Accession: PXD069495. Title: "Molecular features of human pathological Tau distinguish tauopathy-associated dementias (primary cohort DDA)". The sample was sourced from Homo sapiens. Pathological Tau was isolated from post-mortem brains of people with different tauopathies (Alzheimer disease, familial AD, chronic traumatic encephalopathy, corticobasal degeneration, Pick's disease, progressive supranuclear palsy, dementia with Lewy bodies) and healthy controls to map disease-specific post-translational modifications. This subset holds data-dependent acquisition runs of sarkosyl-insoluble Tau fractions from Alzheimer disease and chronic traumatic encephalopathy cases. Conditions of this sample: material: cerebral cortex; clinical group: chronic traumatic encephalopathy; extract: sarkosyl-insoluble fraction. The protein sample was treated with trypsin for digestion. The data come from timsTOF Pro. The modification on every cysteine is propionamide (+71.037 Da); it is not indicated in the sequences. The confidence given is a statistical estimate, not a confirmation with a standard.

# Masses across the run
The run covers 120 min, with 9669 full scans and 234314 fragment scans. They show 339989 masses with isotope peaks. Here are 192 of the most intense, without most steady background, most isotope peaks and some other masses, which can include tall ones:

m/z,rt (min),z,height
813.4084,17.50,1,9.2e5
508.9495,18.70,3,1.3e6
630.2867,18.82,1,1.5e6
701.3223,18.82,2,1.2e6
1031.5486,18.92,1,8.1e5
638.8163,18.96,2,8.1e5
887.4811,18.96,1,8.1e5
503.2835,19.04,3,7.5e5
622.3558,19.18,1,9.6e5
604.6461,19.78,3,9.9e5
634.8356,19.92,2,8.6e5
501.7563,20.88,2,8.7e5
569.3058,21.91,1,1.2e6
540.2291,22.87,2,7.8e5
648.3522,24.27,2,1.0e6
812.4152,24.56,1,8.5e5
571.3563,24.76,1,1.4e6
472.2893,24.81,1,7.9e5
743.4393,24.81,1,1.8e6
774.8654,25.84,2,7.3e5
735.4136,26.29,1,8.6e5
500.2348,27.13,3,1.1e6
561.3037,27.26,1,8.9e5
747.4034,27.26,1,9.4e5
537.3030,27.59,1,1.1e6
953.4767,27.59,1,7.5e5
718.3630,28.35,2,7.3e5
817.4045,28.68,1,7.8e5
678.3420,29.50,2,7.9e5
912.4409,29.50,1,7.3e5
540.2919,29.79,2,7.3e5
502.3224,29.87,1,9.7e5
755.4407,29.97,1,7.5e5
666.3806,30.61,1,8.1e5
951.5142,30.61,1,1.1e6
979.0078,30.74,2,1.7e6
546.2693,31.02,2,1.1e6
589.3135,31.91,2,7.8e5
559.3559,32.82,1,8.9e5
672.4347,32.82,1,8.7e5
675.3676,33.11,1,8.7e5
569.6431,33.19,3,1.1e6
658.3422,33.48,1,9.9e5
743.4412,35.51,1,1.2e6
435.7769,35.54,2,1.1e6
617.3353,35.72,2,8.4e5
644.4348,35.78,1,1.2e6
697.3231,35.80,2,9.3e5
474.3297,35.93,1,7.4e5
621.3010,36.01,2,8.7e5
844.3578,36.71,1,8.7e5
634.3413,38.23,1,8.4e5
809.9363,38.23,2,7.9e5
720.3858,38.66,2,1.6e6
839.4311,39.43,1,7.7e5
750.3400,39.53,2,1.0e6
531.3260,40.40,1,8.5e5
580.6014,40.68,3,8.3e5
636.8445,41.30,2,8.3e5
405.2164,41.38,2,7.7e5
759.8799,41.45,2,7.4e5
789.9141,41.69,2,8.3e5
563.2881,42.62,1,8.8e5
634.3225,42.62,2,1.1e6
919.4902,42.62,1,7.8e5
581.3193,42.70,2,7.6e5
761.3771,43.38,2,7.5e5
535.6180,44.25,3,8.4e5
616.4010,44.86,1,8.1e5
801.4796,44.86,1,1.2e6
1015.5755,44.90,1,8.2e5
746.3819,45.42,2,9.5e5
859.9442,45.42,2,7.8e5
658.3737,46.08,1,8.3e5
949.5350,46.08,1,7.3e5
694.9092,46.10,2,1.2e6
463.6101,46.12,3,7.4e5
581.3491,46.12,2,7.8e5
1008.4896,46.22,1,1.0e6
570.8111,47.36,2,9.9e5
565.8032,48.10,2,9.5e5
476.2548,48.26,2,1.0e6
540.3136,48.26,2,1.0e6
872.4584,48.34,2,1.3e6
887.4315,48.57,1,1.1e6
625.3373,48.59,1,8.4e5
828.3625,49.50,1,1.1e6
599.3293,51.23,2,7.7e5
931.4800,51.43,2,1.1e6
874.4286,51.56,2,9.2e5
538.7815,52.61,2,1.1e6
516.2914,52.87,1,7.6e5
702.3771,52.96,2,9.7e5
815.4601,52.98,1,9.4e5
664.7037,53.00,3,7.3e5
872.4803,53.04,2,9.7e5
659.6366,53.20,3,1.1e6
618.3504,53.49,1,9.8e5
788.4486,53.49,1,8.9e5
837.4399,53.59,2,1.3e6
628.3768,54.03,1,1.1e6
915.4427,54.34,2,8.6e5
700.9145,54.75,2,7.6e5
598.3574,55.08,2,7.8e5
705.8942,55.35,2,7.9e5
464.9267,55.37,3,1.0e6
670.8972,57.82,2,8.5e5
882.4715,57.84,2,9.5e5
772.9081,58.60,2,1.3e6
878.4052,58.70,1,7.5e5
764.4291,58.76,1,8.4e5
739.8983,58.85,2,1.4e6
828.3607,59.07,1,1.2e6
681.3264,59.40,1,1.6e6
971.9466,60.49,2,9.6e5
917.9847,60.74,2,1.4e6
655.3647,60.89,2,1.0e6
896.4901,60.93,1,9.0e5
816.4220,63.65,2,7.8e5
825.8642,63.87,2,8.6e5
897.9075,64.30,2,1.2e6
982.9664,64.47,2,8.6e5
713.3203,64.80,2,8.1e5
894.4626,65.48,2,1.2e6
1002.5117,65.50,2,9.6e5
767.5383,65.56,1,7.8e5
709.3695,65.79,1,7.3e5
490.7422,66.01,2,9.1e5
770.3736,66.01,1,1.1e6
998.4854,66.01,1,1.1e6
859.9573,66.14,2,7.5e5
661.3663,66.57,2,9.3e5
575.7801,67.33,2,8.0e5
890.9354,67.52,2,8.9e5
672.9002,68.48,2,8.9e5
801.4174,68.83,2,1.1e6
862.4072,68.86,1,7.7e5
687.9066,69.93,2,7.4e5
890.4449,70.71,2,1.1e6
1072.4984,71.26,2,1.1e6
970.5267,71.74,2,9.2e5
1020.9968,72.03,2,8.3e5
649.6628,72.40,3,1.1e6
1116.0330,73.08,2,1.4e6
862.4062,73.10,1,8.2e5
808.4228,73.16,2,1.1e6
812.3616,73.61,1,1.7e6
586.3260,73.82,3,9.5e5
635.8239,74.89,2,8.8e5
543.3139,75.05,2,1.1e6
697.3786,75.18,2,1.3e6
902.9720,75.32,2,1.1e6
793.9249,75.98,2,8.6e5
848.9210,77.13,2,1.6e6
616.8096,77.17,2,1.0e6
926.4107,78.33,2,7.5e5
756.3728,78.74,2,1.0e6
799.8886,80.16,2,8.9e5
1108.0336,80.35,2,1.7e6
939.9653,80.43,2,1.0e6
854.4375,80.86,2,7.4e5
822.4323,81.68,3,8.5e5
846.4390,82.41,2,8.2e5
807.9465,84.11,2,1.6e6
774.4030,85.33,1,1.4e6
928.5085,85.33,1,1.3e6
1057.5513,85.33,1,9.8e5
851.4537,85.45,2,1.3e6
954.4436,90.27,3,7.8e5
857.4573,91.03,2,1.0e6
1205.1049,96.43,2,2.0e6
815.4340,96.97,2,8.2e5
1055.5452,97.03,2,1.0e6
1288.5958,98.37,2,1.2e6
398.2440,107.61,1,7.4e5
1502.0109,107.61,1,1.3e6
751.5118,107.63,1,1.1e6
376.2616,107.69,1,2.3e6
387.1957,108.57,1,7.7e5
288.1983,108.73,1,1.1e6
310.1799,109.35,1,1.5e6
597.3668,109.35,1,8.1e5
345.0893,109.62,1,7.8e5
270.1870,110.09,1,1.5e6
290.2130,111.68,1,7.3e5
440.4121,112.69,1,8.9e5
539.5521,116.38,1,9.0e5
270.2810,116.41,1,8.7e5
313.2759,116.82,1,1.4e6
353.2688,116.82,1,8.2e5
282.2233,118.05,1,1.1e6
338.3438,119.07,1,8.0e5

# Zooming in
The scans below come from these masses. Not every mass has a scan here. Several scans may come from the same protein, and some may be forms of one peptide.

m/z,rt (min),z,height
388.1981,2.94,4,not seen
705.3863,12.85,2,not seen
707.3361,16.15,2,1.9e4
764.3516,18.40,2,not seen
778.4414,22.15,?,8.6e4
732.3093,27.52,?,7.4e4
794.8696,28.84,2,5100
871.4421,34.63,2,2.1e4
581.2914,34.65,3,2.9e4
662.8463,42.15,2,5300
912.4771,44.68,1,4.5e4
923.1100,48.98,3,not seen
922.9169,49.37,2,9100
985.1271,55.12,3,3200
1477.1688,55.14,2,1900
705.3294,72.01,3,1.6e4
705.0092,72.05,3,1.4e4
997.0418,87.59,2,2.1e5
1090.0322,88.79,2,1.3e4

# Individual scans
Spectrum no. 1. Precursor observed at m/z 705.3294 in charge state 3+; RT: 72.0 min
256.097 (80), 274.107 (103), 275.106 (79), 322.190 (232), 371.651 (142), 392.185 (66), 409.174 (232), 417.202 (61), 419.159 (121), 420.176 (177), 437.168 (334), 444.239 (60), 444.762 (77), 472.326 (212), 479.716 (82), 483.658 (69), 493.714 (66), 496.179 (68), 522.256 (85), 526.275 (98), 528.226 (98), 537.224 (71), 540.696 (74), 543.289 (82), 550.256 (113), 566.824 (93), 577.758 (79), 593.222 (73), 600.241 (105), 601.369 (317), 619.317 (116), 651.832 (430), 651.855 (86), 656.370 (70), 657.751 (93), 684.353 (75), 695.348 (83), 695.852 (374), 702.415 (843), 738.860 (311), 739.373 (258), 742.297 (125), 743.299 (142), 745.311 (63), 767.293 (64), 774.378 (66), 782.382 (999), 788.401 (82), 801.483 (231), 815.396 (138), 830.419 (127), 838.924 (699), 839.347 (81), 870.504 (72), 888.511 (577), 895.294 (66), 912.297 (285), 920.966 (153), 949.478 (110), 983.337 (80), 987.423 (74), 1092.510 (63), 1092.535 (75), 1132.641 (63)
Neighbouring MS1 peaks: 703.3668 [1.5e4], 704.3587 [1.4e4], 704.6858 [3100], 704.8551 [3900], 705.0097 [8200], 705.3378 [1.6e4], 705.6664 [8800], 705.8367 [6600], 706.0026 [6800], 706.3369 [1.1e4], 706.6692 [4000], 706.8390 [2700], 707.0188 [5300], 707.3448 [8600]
Fragment assignments: y2 at 322.190, y9 at 1092.510, y11 2+ at 651.832, y12 2+ at 695.348, y13 2+ at 738.860, y14 2+ at 782.382, y15 2+ at 838.924, b3 at 274.107, b4 at 437.168, b5 at 550.256, y15-NH3 2+ at 830.419, b3-H2O at 256.097, b4-H2O at 419.159, a4 at 409.174, a5 at 522.256, y12 2+ M+1 at 695.852
Interpretation: DSAYISSSPLGSHQVFDFR selected as M+1, more likely than not, 65%

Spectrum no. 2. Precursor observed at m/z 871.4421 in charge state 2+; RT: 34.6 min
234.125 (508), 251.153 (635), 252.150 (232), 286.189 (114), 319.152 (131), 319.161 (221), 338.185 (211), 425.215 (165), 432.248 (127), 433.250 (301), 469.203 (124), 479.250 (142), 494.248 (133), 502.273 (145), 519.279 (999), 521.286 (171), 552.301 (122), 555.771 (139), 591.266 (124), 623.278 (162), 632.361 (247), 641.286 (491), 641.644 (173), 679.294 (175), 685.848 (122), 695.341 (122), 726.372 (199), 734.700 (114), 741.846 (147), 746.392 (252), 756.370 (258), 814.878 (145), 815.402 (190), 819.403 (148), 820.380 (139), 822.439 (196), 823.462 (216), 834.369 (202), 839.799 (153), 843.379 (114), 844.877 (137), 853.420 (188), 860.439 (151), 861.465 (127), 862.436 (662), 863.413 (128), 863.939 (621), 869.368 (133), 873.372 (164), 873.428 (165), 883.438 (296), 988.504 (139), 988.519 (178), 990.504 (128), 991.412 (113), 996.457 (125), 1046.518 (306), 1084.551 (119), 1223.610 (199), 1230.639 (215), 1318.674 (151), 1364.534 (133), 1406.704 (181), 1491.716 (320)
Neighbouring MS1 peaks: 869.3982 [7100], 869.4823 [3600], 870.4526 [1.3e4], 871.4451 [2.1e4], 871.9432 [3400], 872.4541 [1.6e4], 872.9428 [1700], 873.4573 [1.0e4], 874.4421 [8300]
Fragment assignments: y3 at 319.161, y4 at 432.248, y5 at 519.279, y6 at 632.361, y7 at 746.392, y8 at 860.439, y9 at 988.504, y11 at 1230.639, y14 at 1491.716, b2 at 251.153, b3 at 338.185, b4 at 425.215, b6 at 641.286, b9 at 996.457, b10 2+ at 555.771, b11 at 1223.610, y10-NH3 at 1084.551, b6-H2O at 623.278, b13-NH3 at 1406.704, p-H2O 2+ at 862.436
Interpretation: IHSSSEIQNNISLN(deam)GK, highly likely, 85%

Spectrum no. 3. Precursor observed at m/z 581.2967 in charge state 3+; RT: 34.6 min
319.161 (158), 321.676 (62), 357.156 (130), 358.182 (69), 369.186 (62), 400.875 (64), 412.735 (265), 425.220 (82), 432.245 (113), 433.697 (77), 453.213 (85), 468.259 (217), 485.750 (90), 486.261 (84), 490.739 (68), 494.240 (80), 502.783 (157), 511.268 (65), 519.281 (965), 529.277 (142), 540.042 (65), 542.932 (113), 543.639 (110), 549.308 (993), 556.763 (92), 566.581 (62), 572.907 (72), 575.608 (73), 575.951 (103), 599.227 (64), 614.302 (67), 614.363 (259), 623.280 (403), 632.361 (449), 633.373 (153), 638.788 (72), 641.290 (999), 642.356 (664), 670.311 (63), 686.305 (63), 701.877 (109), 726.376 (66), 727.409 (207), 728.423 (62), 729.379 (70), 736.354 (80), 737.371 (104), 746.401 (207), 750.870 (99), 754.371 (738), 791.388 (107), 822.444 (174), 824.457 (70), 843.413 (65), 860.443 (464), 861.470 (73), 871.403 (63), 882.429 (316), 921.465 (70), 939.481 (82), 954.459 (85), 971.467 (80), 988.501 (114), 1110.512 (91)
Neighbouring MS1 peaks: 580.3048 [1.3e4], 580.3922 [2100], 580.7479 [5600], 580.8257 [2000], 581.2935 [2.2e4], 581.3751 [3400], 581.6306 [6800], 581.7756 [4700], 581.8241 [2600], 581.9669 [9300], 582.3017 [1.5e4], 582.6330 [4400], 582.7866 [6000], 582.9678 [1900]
Same neutral mass as scan 2, in a different charge state and at about the same time. The peaks in common include that scan's b6, y3, y4, y5, y6, y7, y8 and y9.
Fragment assignments: y3 at 319.161, y4 at 432.245, y5 at 519.281, y6 at 632.361, y7 at 746.401, y8 at 860.443, y9 at 988.501, b4 at 425.220, b6 at 641.290, b7 at 754.371, b8 at 882.429, b10 at 1110.512, y7-NH3 at 729.379, y8-NH3 at 843.413, y9-NH3 at 971.467, y9-H2O 2+ at 485.750, y14-H2O 2+ at 737.371, b5-H2O at 494.240, b6-H2O at 623.280, b7-H2O at 736.354, a7 at 726.376
Interpretation: IHSSSEIQNNISLN(deam)GK, highly likely, 95%

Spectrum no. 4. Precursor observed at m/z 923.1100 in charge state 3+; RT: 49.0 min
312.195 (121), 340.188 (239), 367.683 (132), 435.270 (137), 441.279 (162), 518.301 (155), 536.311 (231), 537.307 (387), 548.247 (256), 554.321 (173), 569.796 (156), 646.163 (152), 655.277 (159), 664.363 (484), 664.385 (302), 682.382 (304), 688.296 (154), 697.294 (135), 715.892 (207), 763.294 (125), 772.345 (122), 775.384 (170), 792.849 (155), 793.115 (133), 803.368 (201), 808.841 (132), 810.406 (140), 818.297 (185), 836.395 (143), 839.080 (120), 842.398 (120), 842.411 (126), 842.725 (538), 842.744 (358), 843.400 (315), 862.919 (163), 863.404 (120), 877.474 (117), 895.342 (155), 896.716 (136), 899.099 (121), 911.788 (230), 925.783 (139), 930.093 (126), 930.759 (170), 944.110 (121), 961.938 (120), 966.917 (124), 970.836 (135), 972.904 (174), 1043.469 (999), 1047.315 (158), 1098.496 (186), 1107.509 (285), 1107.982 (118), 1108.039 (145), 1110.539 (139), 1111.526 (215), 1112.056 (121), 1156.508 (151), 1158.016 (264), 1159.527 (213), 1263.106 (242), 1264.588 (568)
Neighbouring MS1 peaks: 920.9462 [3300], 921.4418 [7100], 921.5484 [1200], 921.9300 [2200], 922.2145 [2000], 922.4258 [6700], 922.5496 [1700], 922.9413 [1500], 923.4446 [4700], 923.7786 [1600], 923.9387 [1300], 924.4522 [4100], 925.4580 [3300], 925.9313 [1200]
Fragment assignments: y4 at 548.247, y7 at 803.368, y12 2+ at 655.277, y20 2+ at 1043.469, y21 2+ at 1107.509, y22 2+ at 1158.016, y24 2+ at 1263.106, y24 3+ at 842.398, b3 at 340.188, b5 at 554.321, b6 at 682.382, b22 2+ at 1110.539, y6-H2O at 688.296, y21-H2O 2+ at 1098.496, b5-H2O at 536.311, b6-H2O at 664.363, a3 at 312.195, internal-PLTQP at 537.307
Interpretation: ELPLTQPPSAHSSITSGSCPGTPEM(ox)R, highly likely, 90%

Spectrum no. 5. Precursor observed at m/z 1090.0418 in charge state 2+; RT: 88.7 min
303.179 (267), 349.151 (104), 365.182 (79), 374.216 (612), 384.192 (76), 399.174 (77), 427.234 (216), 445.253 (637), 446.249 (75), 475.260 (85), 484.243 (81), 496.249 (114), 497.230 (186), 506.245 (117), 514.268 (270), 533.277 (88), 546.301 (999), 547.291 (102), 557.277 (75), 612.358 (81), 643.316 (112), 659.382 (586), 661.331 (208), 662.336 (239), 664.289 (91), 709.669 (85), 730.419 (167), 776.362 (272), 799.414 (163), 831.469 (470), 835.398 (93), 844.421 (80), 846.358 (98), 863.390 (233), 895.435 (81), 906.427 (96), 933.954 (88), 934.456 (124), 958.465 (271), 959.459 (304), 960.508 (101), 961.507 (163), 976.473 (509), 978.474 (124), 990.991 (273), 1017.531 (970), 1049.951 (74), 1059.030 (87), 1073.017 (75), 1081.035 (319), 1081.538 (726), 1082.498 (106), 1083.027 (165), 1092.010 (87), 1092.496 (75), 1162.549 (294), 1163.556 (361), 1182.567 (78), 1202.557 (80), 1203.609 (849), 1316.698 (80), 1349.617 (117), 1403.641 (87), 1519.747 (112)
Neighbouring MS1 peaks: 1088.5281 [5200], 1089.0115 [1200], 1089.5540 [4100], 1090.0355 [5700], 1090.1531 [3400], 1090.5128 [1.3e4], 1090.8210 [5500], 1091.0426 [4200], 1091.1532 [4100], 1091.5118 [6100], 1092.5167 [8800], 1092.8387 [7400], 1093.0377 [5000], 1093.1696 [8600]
Fragment assignments: y3 at 303.179, y4 at 374.216, y5 at 445.253, y6 at 546.301, y7 at 659.382, y8 at 730.419, y9 at 831.469, y10 at 960.508, y11 at 1017.531, y12 at 1203.609, y13 at 1316.698, y18 2+ at 933.954, b4 at 427.234, b5 at 514.268, b6 at 661.331, b7 at 776.362, b8 at 863.390, b9 at 976.473, b10 at 1162.549, b5-H2O at 496.249, b5-NH3 at 497.230, b6-H2O at 643.316, b8-NH3 at 846.358, b9-H2O at 958.465, b9-NH3 at 959.459, b11-NH3 at 1202.557, a8 at 835.398, p-H2O 2+ at 1081.035, p-NH3 2+ at 1081.538, internal-NSF at 349.151, y18 2+ M+1 at 934.456, b10 M+1 at 1163.556
Interpretation: AQINSFDSLWGETALTAAAGR, almost certain, 99%

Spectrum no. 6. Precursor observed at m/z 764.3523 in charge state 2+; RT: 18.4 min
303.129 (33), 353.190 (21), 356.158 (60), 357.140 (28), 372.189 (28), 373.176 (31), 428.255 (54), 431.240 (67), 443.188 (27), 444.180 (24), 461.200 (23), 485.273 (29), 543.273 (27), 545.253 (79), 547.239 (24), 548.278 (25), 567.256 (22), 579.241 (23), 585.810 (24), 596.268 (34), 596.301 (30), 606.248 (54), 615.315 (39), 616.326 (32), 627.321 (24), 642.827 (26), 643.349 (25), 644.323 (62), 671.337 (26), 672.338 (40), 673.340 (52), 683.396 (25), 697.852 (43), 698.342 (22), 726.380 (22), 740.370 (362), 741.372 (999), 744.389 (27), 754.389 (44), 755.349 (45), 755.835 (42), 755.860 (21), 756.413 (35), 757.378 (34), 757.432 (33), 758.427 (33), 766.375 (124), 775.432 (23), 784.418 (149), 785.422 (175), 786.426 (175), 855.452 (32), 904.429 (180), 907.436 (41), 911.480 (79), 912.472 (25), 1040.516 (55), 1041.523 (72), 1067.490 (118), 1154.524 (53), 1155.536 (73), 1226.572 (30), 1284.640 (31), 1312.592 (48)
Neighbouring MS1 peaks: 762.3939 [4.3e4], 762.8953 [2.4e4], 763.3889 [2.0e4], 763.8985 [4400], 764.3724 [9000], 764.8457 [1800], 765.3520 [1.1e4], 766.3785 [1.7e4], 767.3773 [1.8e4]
Fragment assignments: y4 at 545.253, y5 at 644.323, y6 at 741.372, y7 at 904.429, y8 at 1067.490, y9 at 1154.524, y11 at 1312.592, b3 at 303.129, b5 at 461.200, y3-H2O at 353.190, b4-H2O at 356.158, b4-NH3 at 357.140, b5-H2O at 443.188, b5-NH3 at 444.180, b6-H2O at 606.248, p-H2O 2+ at 755.349, p-NH3 2+ at 755.835, y9 M+1 at 1155.536
Interpretation: SQSASYYPVCHSK, almost certain, 99%

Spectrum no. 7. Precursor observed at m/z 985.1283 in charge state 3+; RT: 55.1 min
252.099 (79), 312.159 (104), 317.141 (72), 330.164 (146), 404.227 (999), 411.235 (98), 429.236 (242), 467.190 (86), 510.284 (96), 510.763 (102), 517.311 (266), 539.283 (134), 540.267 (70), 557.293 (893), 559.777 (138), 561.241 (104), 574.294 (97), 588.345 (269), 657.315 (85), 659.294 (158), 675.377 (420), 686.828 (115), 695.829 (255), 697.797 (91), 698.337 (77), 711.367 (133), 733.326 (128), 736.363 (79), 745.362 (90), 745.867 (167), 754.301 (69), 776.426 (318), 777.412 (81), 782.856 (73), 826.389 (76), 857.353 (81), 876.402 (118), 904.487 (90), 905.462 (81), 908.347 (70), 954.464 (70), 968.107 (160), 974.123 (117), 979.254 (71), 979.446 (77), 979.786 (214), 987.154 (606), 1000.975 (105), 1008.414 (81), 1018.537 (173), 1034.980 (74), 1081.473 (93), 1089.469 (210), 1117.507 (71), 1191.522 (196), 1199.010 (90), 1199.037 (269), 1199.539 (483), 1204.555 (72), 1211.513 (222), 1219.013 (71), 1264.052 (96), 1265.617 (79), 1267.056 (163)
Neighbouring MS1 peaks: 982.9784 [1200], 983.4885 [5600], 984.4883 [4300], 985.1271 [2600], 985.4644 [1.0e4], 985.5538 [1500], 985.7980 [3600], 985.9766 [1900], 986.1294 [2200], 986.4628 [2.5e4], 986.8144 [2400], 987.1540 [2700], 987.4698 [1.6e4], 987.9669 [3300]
Fragment assignments: y3 at 404.227, y4 at 517.311, y5 at 588.345, y6 at 675.377, y7 at 776.426, y8 at 904.487, y9 at 1018.537, y10 2+ at 574.294, y12 2+ at 695.829, y13 2+ at 745.362, y21 2+ at 1199.037, b3 at 330.164, b4 at 429.236, b5 at 557.293, b7 at 711.367, b8 at 826.389, b9 at 954.464, b10 at 1117.507, b11 at 1204.555, y12-H2O 2+ at 686.828, y13-H2O 2+ at 736.363, b3-H2O at 312.159, b5-H2O at 539.283, b5-NH3 at 540.267, p-NH3 3+ at 979.446, p-NH3 3+ M+1 at 979.786, y21 2+ M+1 at 1199.539
Interpretation: VTEVQPGDQYSMEVQDENQTSAITQR, almost certain, 99%

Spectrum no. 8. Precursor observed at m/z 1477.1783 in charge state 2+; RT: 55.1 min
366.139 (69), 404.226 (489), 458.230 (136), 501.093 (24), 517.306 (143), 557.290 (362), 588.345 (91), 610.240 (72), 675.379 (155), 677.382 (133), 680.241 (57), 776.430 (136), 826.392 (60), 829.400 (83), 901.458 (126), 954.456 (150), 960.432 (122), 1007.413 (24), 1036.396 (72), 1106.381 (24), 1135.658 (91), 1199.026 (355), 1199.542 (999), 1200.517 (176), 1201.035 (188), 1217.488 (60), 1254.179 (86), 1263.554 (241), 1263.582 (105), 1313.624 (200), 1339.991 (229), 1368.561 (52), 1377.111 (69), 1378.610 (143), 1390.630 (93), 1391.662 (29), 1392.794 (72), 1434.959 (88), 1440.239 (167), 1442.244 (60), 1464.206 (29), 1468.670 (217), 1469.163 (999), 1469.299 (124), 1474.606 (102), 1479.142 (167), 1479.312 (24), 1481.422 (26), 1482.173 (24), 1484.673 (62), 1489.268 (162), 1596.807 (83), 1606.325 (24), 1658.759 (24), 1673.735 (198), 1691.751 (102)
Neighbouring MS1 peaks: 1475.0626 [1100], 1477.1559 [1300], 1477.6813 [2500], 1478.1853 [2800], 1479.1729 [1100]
The same neutral mass as scan 7, in a different charge state and at about the same time. The peaks in common include that scan's b8, b9, y3, y4, y5, y6, y7 and y21 2+.
Fragment assignments: y3 at 404.226, y4 at 517.306, y5 at 588.345, y6 at 675.379, y7 at 776.430, y12 at 1390.630, y21 2+ at 1199.026, y24 2+ at 1377.111, b5 at 557.290, b8 at 826.392, b9 at 954.456, b15 at 1691.751, b15-H2O at 1673.735, p-NH3 2+ at 1468.670
Interpretation: VTEVQPGDQYSMEVQDENQTSAITQR, highly likely, 90%

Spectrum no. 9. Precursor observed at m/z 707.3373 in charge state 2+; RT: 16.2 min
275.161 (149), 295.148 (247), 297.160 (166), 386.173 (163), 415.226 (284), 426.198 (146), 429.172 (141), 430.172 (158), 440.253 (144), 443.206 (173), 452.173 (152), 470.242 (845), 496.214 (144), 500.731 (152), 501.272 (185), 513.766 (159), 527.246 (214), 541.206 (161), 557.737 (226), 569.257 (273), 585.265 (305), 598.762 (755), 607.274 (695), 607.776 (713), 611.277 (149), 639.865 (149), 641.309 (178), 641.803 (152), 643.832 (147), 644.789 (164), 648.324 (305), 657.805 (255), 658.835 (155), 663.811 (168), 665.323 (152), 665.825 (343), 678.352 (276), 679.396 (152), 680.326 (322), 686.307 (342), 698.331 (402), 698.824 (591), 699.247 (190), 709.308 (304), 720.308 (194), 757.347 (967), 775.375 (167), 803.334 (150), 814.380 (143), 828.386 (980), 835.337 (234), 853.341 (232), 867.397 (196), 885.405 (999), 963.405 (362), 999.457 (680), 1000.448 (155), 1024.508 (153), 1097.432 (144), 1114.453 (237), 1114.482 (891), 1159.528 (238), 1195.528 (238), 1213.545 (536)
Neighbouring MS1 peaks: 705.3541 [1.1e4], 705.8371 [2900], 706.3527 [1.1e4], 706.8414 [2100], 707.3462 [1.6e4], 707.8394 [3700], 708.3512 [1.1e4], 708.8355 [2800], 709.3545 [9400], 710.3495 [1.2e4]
Fragment assignments: y4 at 470.242, y5 at 585.265, y6 at 686.307, y7 at 757.347, y8 at 828.386, y9 at 885.405, y9 2+ at 443.206, y10 at 999.457, y11 at 1114.482, y11 2+ at 557.737, y12 at 1213.545, y12 2+ at 607.274, y13 2+ at 663.811, b4 at 415.226, y9-H2O at 867.397, y11-NH3 at 1097.432, y12-H2O at 1195.528, y12-NH3 2+ at 598.762, b6-NH3 at 569.257, p-H2O 2+ at 698.331, p-NH3 2+ at 698.824, y12 2+ M+1 at 607.776
Interpretation: SLVDNGAATDHADK, almost certain, 99%

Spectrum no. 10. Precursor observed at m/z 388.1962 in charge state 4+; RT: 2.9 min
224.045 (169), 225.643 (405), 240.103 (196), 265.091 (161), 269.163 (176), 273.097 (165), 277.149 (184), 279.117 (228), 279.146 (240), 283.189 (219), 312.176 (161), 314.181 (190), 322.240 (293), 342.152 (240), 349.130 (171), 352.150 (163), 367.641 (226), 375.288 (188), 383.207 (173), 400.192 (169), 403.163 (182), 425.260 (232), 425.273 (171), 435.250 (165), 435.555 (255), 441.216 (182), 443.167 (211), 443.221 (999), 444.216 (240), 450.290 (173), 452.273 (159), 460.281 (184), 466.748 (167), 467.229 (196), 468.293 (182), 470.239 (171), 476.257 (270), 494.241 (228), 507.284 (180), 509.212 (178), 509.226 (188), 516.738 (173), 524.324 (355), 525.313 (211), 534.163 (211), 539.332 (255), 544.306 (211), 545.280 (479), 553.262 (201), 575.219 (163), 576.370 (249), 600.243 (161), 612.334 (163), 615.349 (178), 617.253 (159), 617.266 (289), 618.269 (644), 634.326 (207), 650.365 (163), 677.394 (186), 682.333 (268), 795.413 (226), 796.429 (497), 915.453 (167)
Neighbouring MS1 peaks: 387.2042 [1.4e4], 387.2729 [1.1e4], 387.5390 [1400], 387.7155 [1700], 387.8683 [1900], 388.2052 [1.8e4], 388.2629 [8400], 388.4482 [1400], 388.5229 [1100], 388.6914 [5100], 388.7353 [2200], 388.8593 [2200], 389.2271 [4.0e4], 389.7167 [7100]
Fragment assignments: y4 at 545.280, y5 at 682.333, y6 at 795.413, y7 2+ at 466.748, y3-NH3 at 400.192, y7-NH3 at 915.453, b8-H2O 2+ at 494.241
Interpretation: TQQYPHLHQQNR, highly likely, 90%

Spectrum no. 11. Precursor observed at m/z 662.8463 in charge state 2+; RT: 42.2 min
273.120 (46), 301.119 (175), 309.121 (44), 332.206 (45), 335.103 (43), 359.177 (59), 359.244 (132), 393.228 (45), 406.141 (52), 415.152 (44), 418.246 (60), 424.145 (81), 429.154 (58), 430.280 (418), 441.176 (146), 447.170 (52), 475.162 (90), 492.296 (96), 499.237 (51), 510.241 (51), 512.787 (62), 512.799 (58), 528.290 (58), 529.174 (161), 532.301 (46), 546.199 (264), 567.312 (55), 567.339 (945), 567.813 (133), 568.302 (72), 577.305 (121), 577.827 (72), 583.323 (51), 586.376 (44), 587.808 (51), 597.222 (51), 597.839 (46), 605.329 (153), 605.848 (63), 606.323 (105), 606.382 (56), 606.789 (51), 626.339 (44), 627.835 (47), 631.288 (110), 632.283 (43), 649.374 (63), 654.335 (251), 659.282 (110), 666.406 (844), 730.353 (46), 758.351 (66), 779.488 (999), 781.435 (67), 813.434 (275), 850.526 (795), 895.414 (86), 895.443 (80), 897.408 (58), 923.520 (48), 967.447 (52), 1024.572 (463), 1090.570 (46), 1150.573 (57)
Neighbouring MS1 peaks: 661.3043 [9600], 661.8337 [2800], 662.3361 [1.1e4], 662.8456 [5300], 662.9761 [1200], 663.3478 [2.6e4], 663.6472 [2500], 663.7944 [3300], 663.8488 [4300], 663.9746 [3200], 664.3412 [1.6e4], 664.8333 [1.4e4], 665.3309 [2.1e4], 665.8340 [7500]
Fragment assignments: y3 at 359.244, y4 at 430.280, y5 at 567.339, y6 at 666.406, y7 at 779.488, y8 at 850.526, y9 at 1024.572, y9 2+ at 512.787, y11 2+ at 605.329, b3 at 301.119, b4 at 475.162, b5 at 546.199, b6 at 659.282, b7 at 758.351, b8 at 895.414, b11 at 1150.573, y6-NH3 at 649.374, y10-NH3 2+ at 568.302, b5-NH3 at 529.174, b10-H2O 2+ at 510.241, a3 at 273.120, a4 at 447.170, a6 at 631.288, a7 at 730.353, p-NH3 2+ at 654.335, internal-CAL at 359.177, internal-HAAL at 393.228
Interpretation: N(deam)GQCALVHAALR, almost certain, 98%

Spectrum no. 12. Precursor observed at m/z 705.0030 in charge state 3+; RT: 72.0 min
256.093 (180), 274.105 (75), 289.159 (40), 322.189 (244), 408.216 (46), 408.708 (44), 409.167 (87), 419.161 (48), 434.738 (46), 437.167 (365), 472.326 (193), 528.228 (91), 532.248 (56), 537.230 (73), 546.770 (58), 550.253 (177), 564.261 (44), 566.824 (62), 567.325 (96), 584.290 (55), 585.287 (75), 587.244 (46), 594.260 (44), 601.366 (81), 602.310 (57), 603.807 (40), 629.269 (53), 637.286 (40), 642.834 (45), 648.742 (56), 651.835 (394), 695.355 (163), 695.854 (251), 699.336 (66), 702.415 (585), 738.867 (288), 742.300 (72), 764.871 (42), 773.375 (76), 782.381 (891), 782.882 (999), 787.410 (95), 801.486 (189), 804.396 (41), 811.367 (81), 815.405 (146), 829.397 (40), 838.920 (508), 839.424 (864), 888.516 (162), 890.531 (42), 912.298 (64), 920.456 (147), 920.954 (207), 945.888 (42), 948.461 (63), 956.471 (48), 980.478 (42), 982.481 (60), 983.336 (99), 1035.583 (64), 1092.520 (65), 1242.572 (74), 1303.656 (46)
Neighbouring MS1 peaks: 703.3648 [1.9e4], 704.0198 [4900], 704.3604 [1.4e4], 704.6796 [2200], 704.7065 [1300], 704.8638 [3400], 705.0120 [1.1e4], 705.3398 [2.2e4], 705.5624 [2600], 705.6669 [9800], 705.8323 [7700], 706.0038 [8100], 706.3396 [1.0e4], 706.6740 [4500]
Fragment assignments: y2 at 322.189, y4 at 584.290, y7 at 948.461, y9 at 1092.520, y9 2+ at 546.770, y11 2+ at 651.835, y12 2+ at 695.355, y13 2+ at 738.867, y14 2+ at 782.381, y15 2+ at 838.920, y16 2+ at 920.456, b3 at 274.105, b4 at 437.167, b5 at 550.253, b6 at 637.286, y11-H2O 2+ at 642.834, y14-H2O 2+ at 773.375, b3-H2O at 256.093, b4-H2O at 419.161, b5-H2O at 532.248, p-NH3 3+ at 699.336, y12 2+ M+1 at 695.854, y14 2+ M+1 at 782.882, y15 2+ M+1 at 839.424, y16 2+ M+1 at 920.954
Interpretation: DSAYISSSPLGSHQVFDFR, almost certain, 99%

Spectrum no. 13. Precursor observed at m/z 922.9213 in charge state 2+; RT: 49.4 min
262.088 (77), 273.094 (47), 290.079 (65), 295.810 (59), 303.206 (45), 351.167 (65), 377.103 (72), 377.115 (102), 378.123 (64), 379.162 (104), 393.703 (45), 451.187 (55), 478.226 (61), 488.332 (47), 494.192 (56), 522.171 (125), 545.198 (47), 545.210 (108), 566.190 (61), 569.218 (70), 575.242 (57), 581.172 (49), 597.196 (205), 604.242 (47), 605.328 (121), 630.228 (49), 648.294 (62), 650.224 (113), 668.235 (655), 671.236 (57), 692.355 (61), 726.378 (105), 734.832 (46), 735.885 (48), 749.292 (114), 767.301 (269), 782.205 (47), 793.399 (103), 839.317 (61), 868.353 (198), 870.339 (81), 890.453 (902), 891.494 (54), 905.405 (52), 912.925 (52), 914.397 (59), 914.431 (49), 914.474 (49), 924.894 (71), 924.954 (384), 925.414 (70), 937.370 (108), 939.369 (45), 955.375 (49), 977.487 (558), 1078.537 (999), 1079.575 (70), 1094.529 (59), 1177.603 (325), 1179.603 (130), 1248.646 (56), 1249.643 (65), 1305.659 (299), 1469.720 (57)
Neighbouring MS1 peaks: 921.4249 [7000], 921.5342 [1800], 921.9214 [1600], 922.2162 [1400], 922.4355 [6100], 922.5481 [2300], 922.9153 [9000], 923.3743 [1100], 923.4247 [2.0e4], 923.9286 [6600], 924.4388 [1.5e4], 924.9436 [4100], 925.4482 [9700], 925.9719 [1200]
Fragment assignments: y5 at 605.328, y6 at 692.355, y7 at 793.399, y8 at 890.453, y9 at 977.487, y10 at 1078.537, y11 at 1177.603, y12 at 1248.646, y13 at 1305.659, b2 at 290.079, b3 at 377.115, b5 at 597.196, b6 at 668.235, b7 at 767.301, b8 at 868.353, b9 at 955.375, b4-H2O at 522.171, b6-H2O at 650.224, b7-H2O at 749.292, b9-H2O at 937.370, a2 at 262.088, p-NH3 2+ at 914.397, internal-SYGA at 379.162, y12 M+1 at 1249.643
Interpretation: DCSYGAVTSPTSTLESR, almost certain, 99%

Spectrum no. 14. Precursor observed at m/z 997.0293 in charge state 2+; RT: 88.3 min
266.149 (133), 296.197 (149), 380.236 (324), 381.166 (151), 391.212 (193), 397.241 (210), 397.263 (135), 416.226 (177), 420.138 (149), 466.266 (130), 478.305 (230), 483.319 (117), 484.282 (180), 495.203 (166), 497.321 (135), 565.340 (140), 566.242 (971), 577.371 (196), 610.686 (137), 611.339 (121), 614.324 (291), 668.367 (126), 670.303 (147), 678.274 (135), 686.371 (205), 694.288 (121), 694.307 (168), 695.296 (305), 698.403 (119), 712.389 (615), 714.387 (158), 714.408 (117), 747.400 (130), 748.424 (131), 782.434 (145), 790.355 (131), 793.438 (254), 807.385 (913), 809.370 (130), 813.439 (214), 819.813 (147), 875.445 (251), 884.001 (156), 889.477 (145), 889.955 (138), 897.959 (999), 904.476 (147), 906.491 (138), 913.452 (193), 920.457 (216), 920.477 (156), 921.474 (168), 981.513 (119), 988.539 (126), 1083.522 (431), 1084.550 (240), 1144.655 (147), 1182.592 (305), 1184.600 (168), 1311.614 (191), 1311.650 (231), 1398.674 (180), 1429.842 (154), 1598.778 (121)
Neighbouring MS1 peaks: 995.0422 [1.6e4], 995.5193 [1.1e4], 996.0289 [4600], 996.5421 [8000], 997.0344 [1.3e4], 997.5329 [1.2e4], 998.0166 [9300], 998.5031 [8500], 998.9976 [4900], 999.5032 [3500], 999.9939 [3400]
Fragment assignments: y4 at 566.242, y5 at 694.307, y6 at 807.385, y7 at 920.477, y8 at 1083.522, y9 at 1182.592, y10 at 1311.650, y11 at 1398.674, y13 at 1598.778, y15 2+ at 897.959, b3 at 296.197, y6-NH3 at 790.355, b6-H2O at 577.371, b8-H2O at 793.438, internal-PVSL at 397.241, internal-CNM at 420.138, y7 M+1 at 921.474
Interpretation: VVPVSLSEVYLLQCNMK, almost certain, 99%

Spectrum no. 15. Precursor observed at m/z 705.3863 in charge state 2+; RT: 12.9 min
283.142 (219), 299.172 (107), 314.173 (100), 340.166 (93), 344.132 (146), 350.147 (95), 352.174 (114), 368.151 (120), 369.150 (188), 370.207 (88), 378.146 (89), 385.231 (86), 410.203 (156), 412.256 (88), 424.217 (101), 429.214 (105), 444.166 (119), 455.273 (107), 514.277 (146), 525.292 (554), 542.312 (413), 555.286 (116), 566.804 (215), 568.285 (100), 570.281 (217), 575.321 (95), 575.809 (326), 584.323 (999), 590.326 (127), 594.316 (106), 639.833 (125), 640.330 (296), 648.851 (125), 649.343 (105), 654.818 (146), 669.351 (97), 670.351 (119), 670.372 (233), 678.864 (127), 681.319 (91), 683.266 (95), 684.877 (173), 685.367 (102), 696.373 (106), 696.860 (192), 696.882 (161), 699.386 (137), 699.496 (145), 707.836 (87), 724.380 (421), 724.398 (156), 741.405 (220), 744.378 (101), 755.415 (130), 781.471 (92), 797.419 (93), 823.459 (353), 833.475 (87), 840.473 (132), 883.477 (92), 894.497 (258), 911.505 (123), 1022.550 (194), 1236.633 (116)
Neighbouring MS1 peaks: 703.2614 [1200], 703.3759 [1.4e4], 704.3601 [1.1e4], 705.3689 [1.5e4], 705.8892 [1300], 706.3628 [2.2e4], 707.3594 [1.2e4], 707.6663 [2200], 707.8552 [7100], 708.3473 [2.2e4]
Fragment assignments: y4 at 542.312, y5 at 670.372, y6 at 741.405, y7 at 840.473, y8 at 911.505, y11 2+ at 584.323, y12 2+ at 648.851, b6 at 570.281, b7 at 669.351, y4-NH3 at 525.292, y6-NH3 at 724.380, y7-NH3 at 823.459, y8-NH3 at 894.497, y10-NH3 at 1022.550, y11-NH3 2+ at 575.809, y12-H2O 2+ at 639.833, y12-NH3 2+ at 640.330, b4-H2O at 410.203, p-H2O 2+ at 696.373, p-NH3 2+ at 696.860, internal-VAQ at 299.172, internal-AVAQ at 370.207
Interpretation: LEQGAAVAQPNRR, almost certain, 99%

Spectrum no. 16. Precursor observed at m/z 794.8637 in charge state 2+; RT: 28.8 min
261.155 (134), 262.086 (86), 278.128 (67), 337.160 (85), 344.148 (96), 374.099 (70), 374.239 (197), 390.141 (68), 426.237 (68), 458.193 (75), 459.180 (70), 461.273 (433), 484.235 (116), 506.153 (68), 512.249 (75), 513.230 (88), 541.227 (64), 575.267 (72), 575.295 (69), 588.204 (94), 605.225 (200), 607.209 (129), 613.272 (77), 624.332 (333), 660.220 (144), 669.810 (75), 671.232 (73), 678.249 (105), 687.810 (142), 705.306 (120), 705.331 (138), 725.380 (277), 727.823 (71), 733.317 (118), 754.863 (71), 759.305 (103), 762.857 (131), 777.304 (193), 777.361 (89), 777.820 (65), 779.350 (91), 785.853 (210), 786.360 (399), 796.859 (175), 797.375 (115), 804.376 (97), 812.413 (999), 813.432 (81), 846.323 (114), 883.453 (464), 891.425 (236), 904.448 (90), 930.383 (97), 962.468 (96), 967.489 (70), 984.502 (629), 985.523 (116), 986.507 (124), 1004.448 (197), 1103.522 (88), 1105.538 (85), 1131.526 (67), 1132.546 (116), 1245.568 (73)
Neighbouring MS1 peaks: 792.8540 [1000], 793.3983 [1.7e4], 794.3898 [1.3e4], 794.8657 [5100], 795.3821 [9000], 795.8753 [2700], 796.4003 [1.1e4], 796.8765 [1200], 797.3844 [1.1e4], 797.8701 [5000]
Fragment assignments: y2 at 261.155, y3 at 374.239, y4 at 461.273, y5 at 624.332, y6 at 725.380, y7 at 812.413, y8 at 883.453, y9 at 984.502, y10 at 1131.526, y11 at 1245.568, y12 2+ at 687.810, b3 at 344.148, b4 at 458.193, b5 at 605.225, b7 at 777.304, y9-NH3 at 967.489, y9-NH3 2+ at 484.235, b5-CH4SO at 541.227, b5-NH3 at 588.204, b7-H2O at 759.305, b8-H2O at 846.323, p-CH4SO 2+ at 762.857, p-H2O 2+ at 785.853, p-NH3 2+ at 786.360, internal-NM(ox) at 262.086, internal-DENM(ox) at 506.153
Interpretation: VDENM(ox)TASTYSLNK, almost certain, 99%

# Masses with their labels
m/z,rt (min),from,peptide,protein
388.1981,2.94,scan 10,TQQYPHLHQQNR,TANC2
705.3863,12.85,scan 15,LEQGAAVAQPNRR,TANC2
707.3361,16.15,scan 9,SLVDNGAATDHADK,TANC2
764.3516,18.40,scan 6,SQSASYYPVCHSK,TANC2
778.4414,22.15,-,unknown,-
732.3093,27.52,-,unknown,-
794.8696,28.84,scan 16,VDENM(ox)TASTYSLNK,TANC2
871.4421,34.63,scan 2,IHSSSEIQNNISLN(deam)GK,TANC2
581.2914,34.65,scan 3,IHSSSEIQNNISLN(deam)GK,TANC2
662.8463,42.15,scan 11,N(deam)GQCALVHAALR,TANC2
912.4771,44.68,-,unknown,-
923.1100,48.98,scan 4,ELPLTQPPSAHSSITSGSCPGTPEM(ox)R,TANC2
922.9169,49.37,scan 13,DCSYGAVTSPTSTLESR,TANC2
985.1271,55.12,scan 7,VTEVQPGDQYSMEVQDENQTSAITQR,TANC2
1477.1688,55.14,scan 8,VTEVQPGDQYSMEVQDENQTSAITQR,TANC2
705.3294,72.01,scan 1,DSAYISSSPLGSHQVFDFR selected as M+1 (uncertain),"TANC2, if the peptide is right"
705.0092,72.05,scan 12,DSAYISSSPLGSHQVFDFR,TANC2
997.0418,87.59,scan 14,VVPVSLSEVYLLQCNMK,TANC2
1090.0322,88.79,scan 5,AQINSFDSLWGETALTAAAGR,TANC2

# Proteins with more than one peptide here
- Scans 2, 3, 4, 5, 6, 7, 8, 9, 10, 11, 12, 13, 14, 15 and 16: 13 peptides of Protein TANC2 (TANC2, Q9HCD6). These scans cover residues 102-127, 161-177, 228-241, 413-438, 618-633, 678-694, 950-961, 1024-1044, 1054-1066, 1151-1164, 1451-1469, 1720-1732 and 1855-1866 of its 1990 residues. Scan 1 may belong here too.